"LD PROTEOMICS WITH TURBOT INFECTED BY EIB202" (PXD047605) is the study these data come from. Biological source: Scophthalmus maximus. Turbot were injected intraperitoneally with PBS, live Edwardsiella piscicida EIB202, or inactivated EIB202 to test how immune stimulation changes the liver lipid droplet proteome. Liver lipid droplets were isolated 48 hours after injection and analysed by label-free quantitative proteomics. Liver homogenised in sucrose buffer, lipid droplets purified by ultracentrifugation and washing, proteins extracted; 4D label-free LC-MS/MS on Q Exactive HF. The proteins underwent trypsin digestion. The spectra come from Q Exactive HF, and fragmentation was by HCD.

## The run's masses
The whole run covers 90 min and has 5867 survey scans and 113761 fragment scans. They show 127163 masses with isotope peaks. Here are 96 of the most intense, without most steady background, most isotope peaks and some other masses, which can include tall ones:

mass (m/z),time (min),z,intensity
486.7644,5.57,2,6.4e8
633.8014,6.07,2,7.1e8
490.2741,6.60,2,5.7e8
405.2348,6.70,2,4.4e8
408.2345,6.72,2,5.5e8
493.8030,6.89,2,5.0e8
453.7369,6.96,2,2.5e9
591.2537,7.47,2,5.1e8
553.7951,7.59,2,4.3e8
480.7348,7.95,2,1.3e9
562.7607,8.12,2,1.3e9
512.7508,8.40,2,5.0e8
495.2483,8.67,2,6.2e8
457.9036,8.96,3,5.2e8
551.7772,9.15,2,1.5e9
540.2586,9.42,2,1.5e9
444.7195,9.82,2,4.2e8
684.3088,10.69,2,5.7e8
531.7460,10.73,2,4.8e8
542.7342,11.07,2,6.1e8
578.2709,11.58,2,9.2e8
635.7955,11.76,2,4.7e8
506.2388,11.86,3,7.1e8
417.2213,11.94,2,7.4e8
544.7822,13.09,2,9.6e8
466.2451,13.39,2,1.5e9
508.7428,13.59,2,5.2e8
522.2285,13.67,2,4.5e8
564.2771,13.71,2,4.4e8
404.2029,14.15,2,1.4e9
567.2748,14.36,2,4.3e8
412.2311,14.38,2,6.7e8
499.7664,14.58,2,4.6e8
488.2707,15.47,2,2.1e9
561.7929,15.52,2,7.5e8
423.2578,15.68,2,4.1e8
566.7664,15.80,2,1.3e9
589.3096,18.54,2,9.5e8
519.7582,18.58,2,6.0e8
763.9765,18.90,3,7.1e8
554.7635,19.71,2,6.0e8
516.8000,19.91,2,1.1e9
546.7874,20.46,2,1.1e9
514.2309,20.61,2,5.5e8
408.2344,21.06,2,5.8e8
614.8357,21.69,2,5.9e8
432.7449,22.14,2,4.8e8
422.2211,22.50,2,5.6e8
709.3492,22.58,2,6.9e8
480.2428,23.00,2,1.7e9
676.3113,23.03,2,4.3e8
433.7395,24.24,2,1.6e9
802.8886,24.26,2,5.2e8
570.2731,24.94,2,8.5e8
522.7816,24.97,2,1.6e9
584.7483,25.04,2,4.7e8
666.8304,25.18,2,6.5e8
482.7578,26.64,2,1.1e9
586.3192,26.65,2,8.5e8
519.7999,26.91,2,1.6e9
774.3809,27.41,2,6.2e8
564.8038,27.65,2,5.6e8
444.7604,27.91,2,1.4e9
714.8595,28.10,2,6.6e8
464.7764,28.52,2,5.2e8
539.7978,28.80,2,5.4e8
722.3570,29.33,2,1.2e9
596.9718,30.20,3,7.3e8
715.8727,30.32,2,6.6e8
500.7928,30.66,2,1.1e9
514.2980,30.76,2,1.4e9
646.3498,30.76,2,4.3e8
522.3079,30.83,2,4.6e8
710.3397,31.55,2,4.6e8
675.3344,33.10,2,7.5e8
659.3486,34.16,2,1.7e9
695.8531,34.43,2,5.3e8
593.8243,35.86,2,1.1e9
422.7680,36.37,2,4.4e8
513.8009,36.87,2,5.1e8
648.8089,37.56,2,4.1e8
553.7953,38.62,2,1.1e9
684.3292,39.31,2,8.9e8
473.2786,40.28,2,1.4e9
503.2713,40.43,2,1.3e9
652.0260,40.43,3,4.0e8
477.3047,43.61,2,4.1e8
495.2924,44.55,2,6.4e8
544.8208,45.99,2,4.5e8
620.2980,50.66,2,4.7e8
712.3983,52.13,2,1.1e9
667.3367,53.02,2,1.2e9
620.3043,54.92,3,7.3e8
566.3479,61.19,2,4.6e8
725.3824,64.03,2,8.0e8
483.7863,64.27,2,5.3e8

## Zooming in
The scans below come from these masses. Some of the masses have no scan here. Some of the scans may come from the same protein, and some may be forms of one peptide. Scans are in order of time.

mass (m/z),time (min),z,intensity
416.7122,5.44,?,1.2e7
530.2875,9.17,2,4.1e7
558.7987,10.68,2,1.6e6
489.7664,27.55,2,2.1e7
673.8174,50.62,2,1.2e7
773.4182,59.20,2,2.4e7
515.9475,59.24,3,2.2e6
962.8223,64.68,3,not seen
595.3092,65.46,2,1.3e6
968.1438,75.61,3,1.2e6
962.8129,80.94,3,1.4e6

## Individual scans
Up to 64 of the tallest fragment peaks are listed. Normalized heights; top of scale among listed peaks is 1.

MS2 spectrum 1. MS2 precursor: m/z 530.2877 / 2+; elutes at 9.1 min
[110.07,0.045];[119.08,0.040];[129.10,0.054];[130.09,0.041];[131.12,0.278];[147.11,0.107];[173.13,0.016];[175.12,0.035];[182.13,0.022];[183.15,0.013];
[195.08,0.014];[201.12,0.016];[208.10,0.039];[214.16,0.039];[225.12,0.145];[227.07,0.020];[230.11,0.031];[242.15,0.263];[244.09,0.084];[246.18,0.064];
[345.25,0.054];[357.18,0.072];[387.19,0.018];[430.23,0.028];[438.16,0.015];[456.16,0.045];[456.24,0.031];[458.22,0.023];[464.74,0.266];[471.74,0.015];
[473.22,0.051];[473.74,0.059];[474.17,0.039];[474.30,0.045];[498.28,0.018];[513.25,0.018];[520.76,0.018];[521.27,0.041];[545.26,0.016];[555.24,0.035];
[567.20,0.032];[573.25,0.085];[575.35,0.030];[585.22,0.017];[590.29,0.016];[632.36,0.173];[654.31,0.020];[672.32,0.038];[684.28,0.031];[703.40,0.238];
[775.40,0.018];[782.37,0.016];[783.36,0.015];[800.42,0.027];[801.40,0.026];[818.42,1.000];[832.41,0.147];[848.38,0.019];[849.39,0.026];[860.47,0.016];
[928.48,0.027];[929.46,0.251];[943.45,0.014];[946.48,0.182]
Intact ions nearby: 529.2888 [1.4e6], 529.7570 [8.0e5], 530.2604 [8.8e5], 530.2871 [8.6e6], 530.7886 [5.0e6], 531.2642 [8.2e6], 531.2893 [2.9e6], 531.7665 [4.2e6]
Ions assigned: 147.11 -> y1, 246.18 -> y2, 345.25 -> y3, 632.36 -> y6, 703.40 -> y7, 818.42 -> y8, 946.48 -> y9, 473.74 -> y9^2+, 242.15 -> b2, 357.18 -> b3, 129.10 -> y1-18, 130.09 -> y1-17, 800.42 -> y8-18, 801.40 -> y8-17, 928.48 -> y9-18, 929.46 -> y9-17, 464.74 -> y9-18^2+, 225.12 -> b2-17, 214.16 -> a2, 230.11 -> int. AGT, 244.09 -> int. QD, 387.19 -> int. GTEV
Best candidate: IQDAGTEVVK
Posterior probability: 99%
Protein: Malate dehydrogenase (F2P81_001675, A0A2U9AZG3)

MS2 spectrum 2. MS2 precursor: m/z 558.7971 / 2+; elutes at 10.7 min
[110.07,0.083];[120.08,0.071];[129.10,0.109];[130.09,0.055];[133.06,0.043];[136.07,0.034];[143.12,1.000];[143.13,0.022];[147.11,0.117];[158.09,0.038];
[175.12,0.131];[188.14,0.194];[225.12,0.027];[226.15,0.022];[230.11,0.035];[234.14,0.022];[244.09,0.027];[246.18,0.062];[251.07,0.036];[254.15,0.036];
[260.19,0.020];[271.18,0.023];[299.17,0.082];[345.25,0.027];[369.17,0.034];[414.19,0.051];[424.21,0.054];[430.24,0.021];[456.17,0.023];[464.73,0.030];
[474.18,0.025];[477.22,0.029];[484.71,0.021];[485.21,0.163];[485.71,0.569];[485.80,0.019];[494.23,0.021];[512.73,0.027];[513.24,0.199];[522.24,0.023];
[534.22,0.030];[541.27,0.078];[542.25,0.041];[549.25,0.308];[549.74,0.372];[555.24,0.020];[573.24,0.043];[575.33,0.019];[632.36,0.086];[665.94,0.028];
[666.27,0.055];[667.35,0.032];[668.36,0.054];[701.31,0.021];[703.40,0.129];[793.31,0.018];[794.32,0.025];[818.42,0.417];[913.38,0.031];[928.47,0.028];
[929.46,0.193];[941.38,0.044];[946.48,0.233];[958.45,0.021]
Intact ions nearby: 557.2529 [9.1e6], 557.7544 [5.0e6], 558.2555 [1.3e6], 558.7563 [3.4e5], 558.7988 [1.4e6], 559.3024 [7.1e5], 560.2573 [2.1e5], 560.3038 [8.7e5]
Against scan 1, this peptide measures about 57.02 Da heavier. Recurring here: scan 1's y1, y2, y3, y6, y7, y8 and y9. Shifted by that mass: that scan's b2 to 299.17, b3 to 414.19.
Ions assigned: 147.11 -> y1, 246.18 -> y2, 345.25 -> y3, 575.33 -> y5, 632.36 -> y6, 703.40 -> y7, 818.42 -> y8, 946.48 -> y9, 299.17 -> b2, 414.19 -> b3, 542.25 -> b5, 129.10 -> y1-18, 130.09 -> y1-17, 928.47 -> y9-18, 929.46 -> y9-17, 464.73 -> y9-18^2+, 143.12 -> a1, 271.18 -> a2, 230.11 -> int. AGT, 244.09 -> int. QD
Best candidate: (cam)-IQDAGTEVVK
Posterior probability: 90%
Protein: Malate dehydrogenase (F2P81_001675, A0A2U9AZG3)

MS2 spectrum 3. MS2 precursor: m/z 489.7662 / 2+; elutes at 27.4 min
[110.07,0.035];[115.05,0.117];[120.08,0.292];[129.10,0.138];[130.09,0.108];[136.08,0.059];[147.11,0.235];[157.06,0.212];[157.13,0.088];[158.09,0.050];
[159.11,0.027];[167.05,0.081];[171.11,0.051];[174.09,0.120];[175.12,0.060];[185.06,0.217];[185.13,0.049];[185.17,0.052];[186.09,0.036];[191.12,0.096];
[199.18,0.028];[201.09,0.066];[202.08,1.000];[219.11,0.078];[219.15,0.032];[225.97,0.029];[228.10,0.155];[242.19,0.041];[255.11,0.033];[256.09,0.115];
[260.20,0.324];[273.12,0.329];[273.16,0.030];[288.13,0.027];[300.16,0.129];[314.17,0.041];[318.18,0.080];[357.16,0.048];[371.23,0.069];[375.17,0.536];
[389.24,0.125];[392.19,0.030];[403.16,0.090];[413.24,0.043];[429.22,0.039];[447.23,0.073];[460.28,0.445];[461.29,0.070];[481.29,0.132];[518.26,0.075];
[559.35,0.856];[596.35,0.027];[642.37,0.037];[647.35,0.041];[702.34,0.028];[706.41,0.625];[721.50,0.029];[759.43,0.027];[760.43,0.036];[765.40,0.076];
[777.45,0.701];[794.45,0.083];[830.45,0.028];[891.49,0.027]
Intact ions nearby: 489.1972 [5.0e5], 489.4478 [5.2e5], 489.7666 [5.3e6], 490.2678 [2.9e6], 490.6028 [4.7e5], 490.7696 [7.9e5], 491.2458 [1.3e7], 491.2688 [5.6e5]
Ions assigned: 147.11 -> y1, 260.20 -> y2, 389.24 -> y3, 460.28 -> y4, 559.35 -> y5, 706.41 -> y6, 777.45 -> y7, 891.49 -> y8, 202.08 -> b2, 273.12 -> b3, 129.10 -> y1-18, 130.09 -> y1-17, 242.19 -> y2-18, 371.23 -> y3-18, 760.43 -> y7-17, 185.06 -> b2-17, 255.11 -> b3-18, 256.09 -> b3-17, 403.16 -> b4-17, 174.09 -> a2, 158.09 -> int. NA-28, 171.11 -> int. VA, 186.09 -> int. NA, 191.12 -> int. AF-28, 201.09 -> int. AE, 219.11 -> int. AF, 300.16 -> int. VAE, 314.17 -> int. AEL, 318.18 -> int. AFV, 413.24 -> int. VAEL, 447.23 -> int. FVAE, 120.08 -> F immonium
Best candidate: SNAFVAELK
Posterior probability: 99%
Protein: Malate dehydrogenase (F2P81_001675, A0A2U9AZG3)

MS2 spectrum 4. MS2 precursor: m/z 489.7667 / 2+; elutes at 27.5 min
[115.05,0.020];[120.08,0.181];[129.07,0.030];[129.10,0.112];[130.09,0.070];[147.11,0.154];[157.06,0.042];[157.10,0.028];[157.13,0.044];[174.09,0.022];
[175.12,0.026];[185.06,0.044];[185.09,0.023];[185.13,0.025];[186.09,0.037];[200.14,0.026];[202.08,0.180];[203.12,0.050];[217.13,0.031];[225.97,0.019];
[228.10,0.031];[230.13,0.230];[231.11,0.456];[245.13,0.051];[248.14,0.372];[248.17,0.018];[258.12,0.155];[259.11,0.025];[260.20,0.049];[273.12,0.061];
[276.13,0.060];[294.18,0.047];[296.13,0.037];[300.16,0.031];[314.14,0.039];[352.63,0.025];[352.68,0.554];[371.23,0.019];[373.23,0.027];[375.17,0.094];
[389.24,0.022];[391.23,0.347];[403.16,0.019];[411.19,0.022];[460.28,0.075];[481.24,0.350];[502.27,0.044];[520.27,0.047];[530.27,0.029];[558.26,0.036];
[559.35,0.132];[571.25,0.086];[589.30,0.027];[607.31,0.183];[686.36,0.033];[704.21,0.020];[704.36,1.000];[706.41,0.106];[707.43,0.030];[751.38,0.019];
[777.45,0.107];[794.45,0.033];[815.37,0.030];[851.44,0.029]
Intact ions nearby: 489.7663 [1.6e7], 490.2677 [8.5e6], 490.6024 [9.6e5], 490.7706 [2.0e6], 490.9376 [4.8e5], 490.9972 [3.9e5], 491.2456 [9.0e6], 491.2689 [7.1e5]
The same precursor as scan 3 and at about the same time. Recurring here: that scan's b3, y1, y2, y3, y4, y5, y6 and y7.
Ions assigned: 147.11 -> y1, 260.20 -> y2, 389.24 -> y3, 460.28 -> y4, 559.35 -> y5, 706.41 -> y6, 777.45 -> y7, 202.08 -> b2, 273.12 -> b3, 129.10 -> y1-18, 130.09 -> y1-17, 371.23 -> y3-18, 185.06 -> b2-17, 403.16 -> b4-17, 174.09 -> a2, 300.16 -> int. VAE, 120.08 -> F immonium
Best candidate: SNAFVAELK
Posterior probability: 99%
Protein: Malate dehydrogenase (F2P81_001675, A0A2U9AZG3)

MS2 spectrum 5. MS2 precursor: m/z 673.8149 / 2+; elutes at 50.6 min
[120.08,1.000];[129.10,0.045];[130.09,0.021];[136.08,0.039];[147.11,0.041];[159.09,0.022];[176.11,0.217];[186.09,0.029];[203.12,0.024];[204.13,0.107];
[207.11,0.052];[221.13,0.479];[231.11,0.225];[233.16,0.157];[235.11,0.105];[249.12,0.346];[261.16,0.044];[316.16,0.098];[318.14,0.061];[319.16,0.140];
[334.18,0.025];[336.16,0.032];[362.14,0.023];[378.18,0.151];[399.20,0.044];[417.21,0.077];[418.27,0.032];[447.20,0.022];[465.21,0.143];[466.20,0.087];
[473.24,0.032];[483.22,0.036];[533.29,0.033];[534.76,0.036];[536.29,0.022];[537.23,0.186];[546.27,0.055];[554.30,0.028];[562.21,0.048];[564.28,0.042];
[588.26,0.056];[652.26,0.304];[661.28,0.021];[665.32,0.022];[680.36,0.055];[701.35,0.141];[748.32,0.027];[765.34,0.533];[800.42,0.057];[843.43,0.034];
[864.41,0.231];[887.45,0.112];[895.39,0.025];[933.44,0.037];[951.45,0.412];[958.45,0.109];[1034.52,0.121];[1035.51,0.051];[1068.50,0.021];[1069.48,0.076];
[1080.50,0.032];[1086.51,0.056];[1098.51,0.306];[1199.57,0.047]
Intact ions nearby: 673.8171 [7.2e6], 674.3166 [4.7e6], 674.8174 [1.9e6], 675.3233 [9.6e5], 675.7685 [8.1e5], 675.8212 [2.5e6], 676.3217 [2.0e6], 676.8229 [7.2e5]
Ions assigned: 147.11 -> y1, 204.13 -> y2, 319.16 -> y3, 466.20 -> y4, 537.23 -> y5, 652.26 -> y6, 765.34 -> y7, 864.41 -> y8, 951.45 -> y9, 1098.51 -> y10, 1199.57 -> y11, 249.12 -> b2, 483.22 -> b4, 129.10 -> y1-18, 130.09 -> y1-17, 473.24 -> y5-64, 588.26 -> y6-64, 701.35 -> y7-64, 748.32 -> y7-17, 800.42 -> y8-64, 887.45 -> y9-64, 933.44 -> y9-18, 1034.52 -> y10-64, 1080.50 -> y10-18, 231.11 -> b2-18, 378.18 -> b3-18, 465.21 -> b4-18, 564.28 -> b5-18, 221.13 -> a2, 207.11 -> int. FS-28, 235.11 -> int. FS, 316.16 -> int. FSV-18, 318.14 -> int. TFS-18, 334.18 -> int. FSV, 336.16 -> int. TFS, 120.08 -> F immonium
Best candidate: FTFSVLDAM(ox)N(deam)GK
Posterior probability: 99%
Protein: Malate dehydrogenase (F2P81_001675, A0A2U9AZG3)

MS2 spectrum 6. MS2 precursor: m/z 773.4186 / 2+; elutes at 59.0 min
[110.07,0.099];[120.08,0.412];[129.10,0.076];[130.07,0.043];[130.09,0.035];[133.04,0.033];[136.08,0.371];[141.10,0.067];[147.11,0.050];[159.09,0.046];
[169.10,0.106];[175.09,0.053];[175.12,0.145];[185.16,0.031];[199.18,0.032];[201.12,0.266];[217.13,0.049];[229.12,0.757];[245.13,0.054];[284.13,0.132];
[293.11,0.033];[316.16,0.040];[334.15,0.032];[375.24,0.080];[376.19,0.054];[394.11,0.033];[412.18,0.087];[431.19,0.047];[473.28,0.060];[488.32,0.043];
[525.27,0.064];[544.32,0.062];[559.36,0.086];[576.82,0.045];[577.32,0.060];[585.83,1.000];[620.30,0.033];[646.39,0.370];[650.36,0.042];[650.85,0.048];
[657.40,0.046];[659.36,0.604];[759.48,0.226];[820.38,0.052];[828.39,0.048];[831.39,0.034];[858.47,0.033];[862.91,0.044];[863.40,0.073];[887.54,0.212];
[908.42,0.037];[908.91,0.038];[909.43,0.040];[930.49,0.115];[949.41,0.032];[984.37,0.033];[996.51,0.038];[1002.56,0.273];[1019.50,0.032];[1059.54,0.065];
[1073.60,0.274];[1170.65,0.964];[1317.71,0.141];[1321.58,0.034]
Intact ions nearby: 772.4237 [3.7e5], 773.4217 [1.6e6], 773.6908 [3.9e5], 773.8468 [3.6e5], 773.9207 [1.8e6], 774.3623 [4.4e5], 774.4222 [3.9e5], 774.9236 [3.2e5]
Ions assigned: 175.12 -> y1, 375.24 -> y3, 488.32 -> y4, 559.36 -> y5, 646.39 -> y6, 759.48 -> y7, 887.54 -> y8, 1002.56 -> y9, 1073.60 -> y10, 1170.65 -> y11, 585.83 -> y11^2+, 1317.71 -> y12, 659.36 -> y12^2+, 229.12 -> b2, 376.19 -> b3, 576.82 -> y11-18^2+, 577.32 -> y11-17^2+, 650.36 -> y12-18^2+, 650.85 -> y12-17^2+, 201.12 -> a2, 141.10 -> int. PA-28, 169.10 -> int. PA, 217.13 -> int. FP-28, 245.13 -> int. FP, 284.13 -> int. PAD, 316.16 -> int. FPA, 431.19 -> int. FPAD, 525.27 -> int. PADQL, 120.08 -> F immonium
Best candidate: VEFPADQLSALTVR
Posterior probability: 99%
Protein: Malate dehydrogenase (F2P81_001675, A0A2U9AZG3)

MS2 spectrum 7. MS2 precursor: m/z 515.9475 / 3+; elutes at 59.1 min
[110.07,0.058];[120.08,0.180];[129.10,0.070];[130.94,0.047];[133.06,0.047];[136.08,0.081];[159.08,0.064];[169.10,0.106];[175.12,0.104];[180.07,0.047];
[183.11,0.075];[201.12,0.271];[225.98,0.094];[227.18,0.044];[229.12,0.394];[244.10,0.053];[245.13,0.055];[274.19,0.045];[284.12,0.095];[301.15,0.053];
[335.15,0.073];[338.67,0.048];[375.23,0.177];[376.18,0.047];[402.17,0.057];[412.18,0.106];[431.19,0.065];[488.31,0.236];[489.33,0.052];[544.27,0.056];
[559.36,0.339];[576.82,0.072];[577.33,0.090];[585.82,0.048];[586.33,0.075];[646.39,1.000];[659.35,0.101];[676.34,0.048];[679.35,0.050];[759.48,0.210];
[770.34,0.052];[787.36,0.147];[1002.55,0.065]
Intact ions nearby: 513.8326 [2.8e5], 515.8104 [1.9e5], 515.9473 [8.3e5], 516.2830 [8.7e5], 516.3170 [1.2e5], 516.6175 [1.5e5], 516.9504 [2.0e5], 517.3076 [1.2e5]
The same neutral mass as scan 6, in a different charge state and at about the same time. The peaks in common include that scan's y1, y3, y4, y5, y6, y7, y9 and y11^2+.
Ions assigned: 175.12 -> y1, 274.19 -> y2, 375.23 -> y3, 488.31 -> y4, 559.36 -> y5, 646.39 -> y6, 759.48 -> y7, 1002.55 -> y9, 585.82 -> y11^2+, 229.12 -> b2, 376.18 -> b3, 544.27 -> b5, 787.36 -> b7, 576.82 -> y11-18^2+, 770.34 -> b7-17, 201.12 -> a2, 159.08 -> int. SA, 169.10 -> int. PA, 245.13 -> int. FP, 284.12 -> int. PAD, 412.18 -> int. PADQ, 431.19 -> int. FPAD, 120.08 -> F immonium, 577.33 -> y11-18^2+ isotope
Best candidate: VEFPADQLSALTVR
Posterior probability: 99%
Protein: Malate dehydrogenase (F2P81_001675, A0A2U9AZG3)

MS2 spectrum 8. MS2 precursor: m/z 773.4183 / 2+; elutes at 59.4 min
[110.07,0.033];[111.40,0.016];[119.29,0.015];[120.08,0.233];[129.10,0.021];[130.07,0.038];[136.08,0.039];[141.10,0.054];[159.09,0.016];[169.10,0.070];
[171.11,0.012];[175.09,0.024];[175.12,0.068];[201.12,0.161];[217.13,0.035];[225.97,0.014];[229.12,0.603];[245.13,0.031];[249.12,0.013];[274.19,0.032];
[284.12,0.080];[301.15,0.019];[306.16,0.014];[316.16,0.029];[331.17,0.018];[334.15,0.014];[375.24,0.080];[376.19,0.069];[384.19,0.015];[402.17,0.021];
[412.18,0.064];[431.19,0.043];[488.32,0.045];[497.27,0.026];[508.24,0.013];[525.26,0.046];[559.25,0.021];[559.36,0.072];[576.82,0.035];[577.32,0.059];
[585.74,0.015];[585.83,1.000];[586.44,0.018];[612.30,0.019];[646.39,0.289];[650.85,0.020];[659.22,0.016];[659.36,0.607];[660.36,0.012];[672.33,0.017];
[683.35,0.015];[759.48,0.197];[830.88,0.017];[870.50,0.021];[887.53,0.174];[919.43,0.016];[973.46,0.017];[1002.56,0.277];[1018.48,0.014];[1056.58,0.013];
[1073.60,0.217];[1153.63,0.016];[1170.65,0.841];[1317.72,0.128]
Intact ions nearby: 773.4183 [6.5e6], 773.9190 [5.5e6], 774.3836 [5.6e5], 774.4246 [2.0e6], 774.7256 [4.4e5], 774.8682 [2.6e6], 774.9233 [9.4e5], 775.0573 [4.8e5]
The same precursor as scan 6 and at about the same time. The peaks in common include scan 6's y7, y8, y9, y10, y11, y11^2+, y12 and y12^2+.
Ions assigned: 175.12 -> y1, 274.19 -> y2, 375.24 -> y3, 488.32 -> y4, 559.36 -> y5, 646.39 -> y6, 759.48 -> y7, 887.53 -> y8, 1002.56 -> y9, 1073.60 -> y10, 1170.65 -> y11, 585.83 -> y11^2+, 1317.72 -> y12, 659.36 -> y12^2+, 229.12 -> b2, 376.19 -> b3, 870.50 -> y8-17, 1153.63 -> y11-17, 576.82 -> y11-18^2+, 577.32 -> y11-17^2+, 650.85 -> y12-17^2+, 201.12 -> a2, 141.10 -> int. PA-28, 169.10 -> int. PA, 217.13 -> int. FP-28, 245.13 -> int. FP, 284.12 -> int. PAD, 316.16 -> int. FPA, 412.18 -> int. PADQ, 431.19 -> int. FPAD, 525.26 -> int. PADQL, 612.30 -> int. PADQLS, 120.08 -> F immonium
Best candidate: VEFPADQLSALTVR
Posterior probability: 99%
Protein: Malate dehydrogenase (F2P81_001675, A0A2U9AZG3)

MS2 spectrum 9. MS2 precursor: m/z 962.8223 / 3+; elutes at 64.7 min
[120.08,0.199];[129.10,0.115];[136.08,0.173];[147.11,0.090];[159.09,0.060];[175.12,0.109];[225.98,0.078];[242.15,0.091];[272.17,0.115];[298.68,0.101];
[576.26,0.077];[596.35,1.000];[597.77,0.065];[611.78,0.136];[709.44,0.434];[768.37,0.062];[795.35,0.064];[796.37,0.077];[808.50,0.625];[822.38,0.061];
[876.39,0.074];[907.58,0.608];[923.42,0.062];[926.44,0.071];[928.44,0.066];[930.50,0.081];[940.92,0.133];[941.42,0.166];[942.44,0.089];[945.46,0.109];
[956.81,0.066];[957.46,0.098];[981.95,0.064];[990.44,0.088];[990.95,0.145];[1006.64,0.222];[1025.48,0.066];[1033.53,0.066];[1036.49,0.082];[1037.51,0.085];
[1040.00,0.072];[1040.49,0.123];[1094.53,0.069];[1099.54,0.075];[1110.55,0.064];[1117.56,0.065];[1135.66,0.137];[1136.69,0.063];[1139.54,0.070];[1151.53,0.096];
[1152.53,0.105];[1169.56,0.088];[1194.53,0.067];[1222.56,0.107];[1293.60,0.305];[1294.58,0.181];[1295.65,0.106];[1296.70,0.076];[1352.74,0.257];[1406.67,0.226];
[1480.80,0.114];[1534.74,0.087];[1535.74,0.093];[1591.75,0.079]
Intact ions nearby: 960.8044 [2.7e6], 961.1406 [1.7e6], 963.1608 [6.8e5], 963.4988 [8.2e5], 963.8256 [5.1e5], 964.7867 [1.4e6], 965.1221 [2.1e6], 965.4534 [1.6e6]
Ions assigned: 175.12 -> y1, 272.17 -> y2, 596.35 -> y6, 298.68 -> y6^2+, 709.44 -> y7, 808.50 -> y8, 907.58 -> y9, 1006.64 -> y10, 1352.74 -> y13, 1480.80 -> y14, 795.35 -> b8, 923.42 -> b9, 1036.49 -> b10, 1151.53 -> b11, 576.26 -> b11^2+, 1222.56 -> b12, 611.78 -> b12^2+, 1293.60 -> b13, 1406.67 -> b14, 1534.74 -> b15, 1591.75 -> b16, 796.37 -> b16^2+, 876.39 -> b17^2+, 940.92 -> b18^2+, 990.44 -> b19^2+, 1040.00 -> b20^2+, 981.95 -> b19-17^2+, 956.81 -> precursor-18^3+, 242.15 -> int. QL, 941.42 -> b18^2+ isotope, 1152.53 -> b11 isotope, 1535.74 -> b15 isotope
Best candidate: VTGHMGPDQLDAALQGC(cam)EVVVIPAGVPR
Posterior probability: 99%
Protein: Malate dehydrogenase (F2P81_001675, A0A2U9AZG3)

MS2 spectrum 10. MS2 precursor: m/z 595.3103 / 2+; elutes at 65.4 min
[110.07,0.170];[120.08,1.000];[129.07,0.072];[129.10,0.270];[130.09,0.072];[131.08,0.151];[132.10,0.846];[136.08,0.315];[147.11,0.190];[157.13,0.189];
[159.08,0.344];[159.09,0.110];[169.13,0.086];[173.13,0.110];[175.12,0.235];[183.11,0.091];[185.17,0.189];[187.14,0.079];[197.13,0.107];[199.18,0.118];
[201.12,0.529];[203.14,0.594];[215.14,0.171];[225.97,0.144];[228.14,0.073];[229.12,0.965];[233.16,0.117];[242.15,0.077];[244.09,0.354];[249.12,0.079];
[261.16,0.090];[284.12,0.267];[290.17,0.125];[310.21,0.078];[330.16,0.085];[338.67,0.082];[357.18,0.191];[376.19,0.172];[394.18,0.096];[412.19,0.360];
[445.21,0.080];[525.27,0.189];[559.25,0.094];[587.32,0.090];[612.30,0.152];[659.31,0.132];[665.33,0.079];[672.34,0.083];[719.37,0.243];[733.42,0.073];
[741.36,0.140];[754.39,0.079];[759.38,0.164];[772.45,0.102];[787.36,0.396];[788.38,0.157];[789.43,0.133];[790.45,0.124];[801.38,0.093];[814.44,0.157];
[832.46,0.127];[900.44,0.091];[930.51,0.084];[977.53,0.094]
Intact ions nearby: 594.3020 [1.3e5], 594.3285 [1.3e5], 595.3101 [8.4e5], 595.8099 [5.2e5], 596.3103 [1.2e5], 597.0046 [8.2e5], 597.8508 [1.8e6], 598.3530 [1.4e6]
Relative to scan 7, the neutral mass is about 356.21 Da lighter. Recurring here: that scan's b2, b3 and b7. Moved by the same mass: that scan's y4 to 132.10 (y1 here), y5 to 203.14 (y2 here), y6 to 290.17 (y3 here).
Ions assigned: 132.10 -> y1, 203.14 -> y2, 290.17 -> y3, 814.44 -> y8, 229.12 -> b2, 376.19 -> b3, 659.31 -> b6, 787.36 -> b7, 900.44 -> b8, 201.12 -> a2, 284.12 -> int. PAD, 357.18 -> int. DQL, 412.19 -> int. PADQ, 445.21 -> int. EFPA, 612.30 -> int. PADQLS, 120.08 -> F immonium
Best candidate: VEFPADQLSAL
Posterior probability: 99%
Protein: Malate dehydrogenase (F2P81_001675, A0A2U9AZG3)

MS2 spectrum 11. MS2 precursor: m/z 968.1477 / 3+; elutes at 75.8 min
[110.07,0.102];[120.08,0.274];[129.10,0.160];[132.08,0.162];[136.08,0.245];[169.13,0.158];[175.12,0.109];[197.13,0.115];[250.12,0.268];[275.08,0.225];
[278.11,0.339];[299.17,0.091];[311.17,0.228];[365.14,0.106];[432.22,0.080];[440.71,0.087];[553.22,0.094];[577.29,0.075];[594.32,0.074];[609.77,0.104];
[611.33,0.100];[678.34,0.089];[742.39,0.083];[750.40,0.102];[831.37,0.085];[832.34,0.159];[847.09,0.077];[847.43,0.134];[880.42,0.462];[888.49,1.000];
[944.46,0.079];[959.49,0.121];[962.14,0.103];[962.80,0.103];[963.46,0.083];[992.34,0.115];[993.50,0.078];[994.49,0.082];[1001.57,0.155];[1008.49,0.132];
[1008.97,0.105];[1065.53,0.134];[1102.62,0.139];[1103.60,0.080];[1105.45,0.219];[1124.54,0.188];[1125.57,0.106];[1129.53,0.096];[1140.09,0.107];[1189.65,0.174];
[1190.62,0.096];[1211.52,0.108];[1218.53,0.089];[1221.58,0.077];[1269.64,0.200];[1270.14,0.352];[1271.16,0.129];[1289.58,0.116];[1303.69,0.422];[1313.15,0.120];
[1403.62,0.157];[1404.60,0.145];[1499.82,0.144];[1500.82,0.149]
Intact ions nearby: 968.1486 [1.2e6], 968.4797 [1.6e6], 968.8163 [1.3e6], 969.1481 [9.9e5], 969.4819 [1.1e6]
Ions assigned: 577.29 -> y5, 678.34 -> y6, 888.49 -> y8, 1001.57 -> y9, 1102.62 -> y10, 1189.65 -> y11, 1303.69 -> y12, 1499.82 -> y14, 750.40 -> y14^2+, 275.08 -> b2, 832.34 -> b7, 1105.45 -> b9, 1218.53 -> b10, 1289.58 -> b11, 1403.62 -> b12, 129.10 -> y1-18, 962.14 -> precursor-18^3+, 299.17 -> int. IAN, 311.17 -> int. NPV, 1500.82 -> y14 isotope
Best candidate: NC(cam)PEAM(ox)IC(cam)IIANPVNSTIPITAEVMK
Posterior probability: 99%
Protein: Malate dehydrogenase (F2P81_001675, A0A2U9AZG3)

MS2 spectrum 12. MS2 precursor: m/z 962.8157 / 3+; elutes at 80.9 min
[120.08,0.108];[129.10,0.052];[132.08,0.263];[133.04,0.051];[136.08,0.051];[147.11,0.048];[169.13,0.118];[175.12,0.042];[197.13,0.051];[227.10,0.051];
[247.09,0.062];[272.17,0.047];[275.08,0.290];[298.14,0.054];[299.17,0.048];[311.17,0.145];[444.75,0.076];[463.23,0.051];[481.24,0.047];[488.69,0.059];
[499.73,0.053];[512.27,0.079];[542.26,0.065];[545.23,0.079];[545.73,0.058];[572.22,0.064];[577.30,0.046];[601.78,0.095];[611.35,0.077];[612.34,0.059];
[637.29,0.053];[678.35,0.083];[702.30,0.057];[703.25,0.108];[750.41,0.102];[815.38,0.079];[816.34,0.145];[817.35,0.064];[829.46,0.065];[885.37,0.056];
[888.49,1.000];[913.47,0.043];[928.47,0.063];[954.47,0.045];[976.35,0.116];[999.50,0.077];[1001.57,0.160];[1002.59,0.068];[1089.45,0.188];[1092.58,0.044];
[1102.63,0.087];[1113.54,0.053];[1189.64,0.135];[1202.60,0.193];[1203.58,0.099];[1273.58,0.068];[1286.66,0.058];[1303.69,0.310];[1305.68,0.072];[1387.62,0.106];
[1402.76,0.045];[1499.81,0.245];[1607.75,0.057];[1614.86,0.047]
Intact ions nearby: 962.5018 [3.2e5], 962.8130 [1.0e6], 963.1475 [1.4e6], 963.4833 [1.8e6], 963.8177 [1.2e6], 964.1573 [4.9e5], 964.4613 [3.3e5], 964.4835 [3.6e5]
Against scan 11, the neutral mass is about 16.00 Da lighter. Shared peaks include that scan's y6, y8, y9, y10, y11, y12, y14 and y14^2+. Shifted by that mass: that scan's b7 to 816.34, b9 to 1089.45, b11 to 1273.58, b12 to 1387.62.
Ions assigned: 147.11 -> y1, 577.30 -> y5, 678.35 -> y6, 888.49 -> y8, 444.75 -> y8^2+, 1001.57 -> y9, 1102.63 -> y10, 1189.64 -> y11, 1303.69 -> y12, 1402.76 -> y13, 1499.81 -> y14, 750.41 -> y14^2+, 1092.58 -> y20^2+, 275.08 -> b2, 572.22 -> b5, 703.25 -> b6, 816.34 -> b7, 1089.45 -> b9, 1273.58 -> b11, 1387.62 -> b12, 129.10 -> y1-18, 1286.66 -> y12-17, 247.09 -> a2, 169.13 -> int. PV-28, 197.13 -> int. PV, 227.10 -> int. PE, 298.14 -> int. PEA, 299.17 -> int. IAN, 311.17 -> int. NPV, 512.27 -> int. PITAE, 542.26 -> int. PEAMI, 133.04 -> C(cam) immonium
Best candidate: NC(cam)PEAMIC(cam)IIANPVNSTIPITAEVMK
Posterior probability: 99%
Protein: Malate dehydrogenase (F2P81_001675, A0A2U9AZG3)

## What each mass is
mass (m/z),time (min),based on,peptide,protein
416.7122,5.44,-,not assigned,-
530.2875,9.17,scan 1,IQDAGTEVVK,Malate dehydrogenase (A0A2U9AZG3)
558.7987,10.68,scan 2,(cam)-IQDAGTEVVK,Malate dehydrogenase (A0A2U9AZG3)
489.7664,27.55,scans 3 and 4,SNAFVAELK,Malate dehydrogenase (A0A2U9AZG3)
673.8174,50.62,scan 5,FTFSVLDAM(ox)N(deam)GK,Malate dehydrogenase (A0A2U9AZG3)
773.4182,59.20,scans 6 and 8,VEFPADQLSALTVR,Malate dehydrogenase (A0A2U9AZG3)
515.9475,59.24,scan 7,VEFPADQLSALTVR,Malate dehydrogenase (A0A2U9AZG3)
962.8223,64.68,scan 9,VTGHMGPDQLDAALQGC(cam)EVVVIPAGVPR,Malate dehydrogenase (A0A2U9AZG3)
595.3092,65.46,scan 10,VEFPADQLSAL,Malate dehydrogenase (A0A2U9AZG3)
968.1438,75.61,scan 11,NC(cam)PEAM(ox)IC(cam)IIANPVNSTIPITAEVMK,Malate dehydrogenase (A0A2U9AZG3)
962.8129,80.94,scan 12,NC(cam)PEAMIC(cam)IIANPVNSTIPITAEVMK,Malate dehydrogenase (A0A2U9AZG3)

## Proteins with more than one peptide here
- Scans 1, 2, 3, 4, 5, 6, 7, 8, 9, 10, 11 and 12: 7 peptides of Malate dehydrogenase (F2P81_001675, A0A2U9AZG3). These scans cover residues 76-103, 130-155, 176-184, 215-238 and 257-268 of its 337 residues.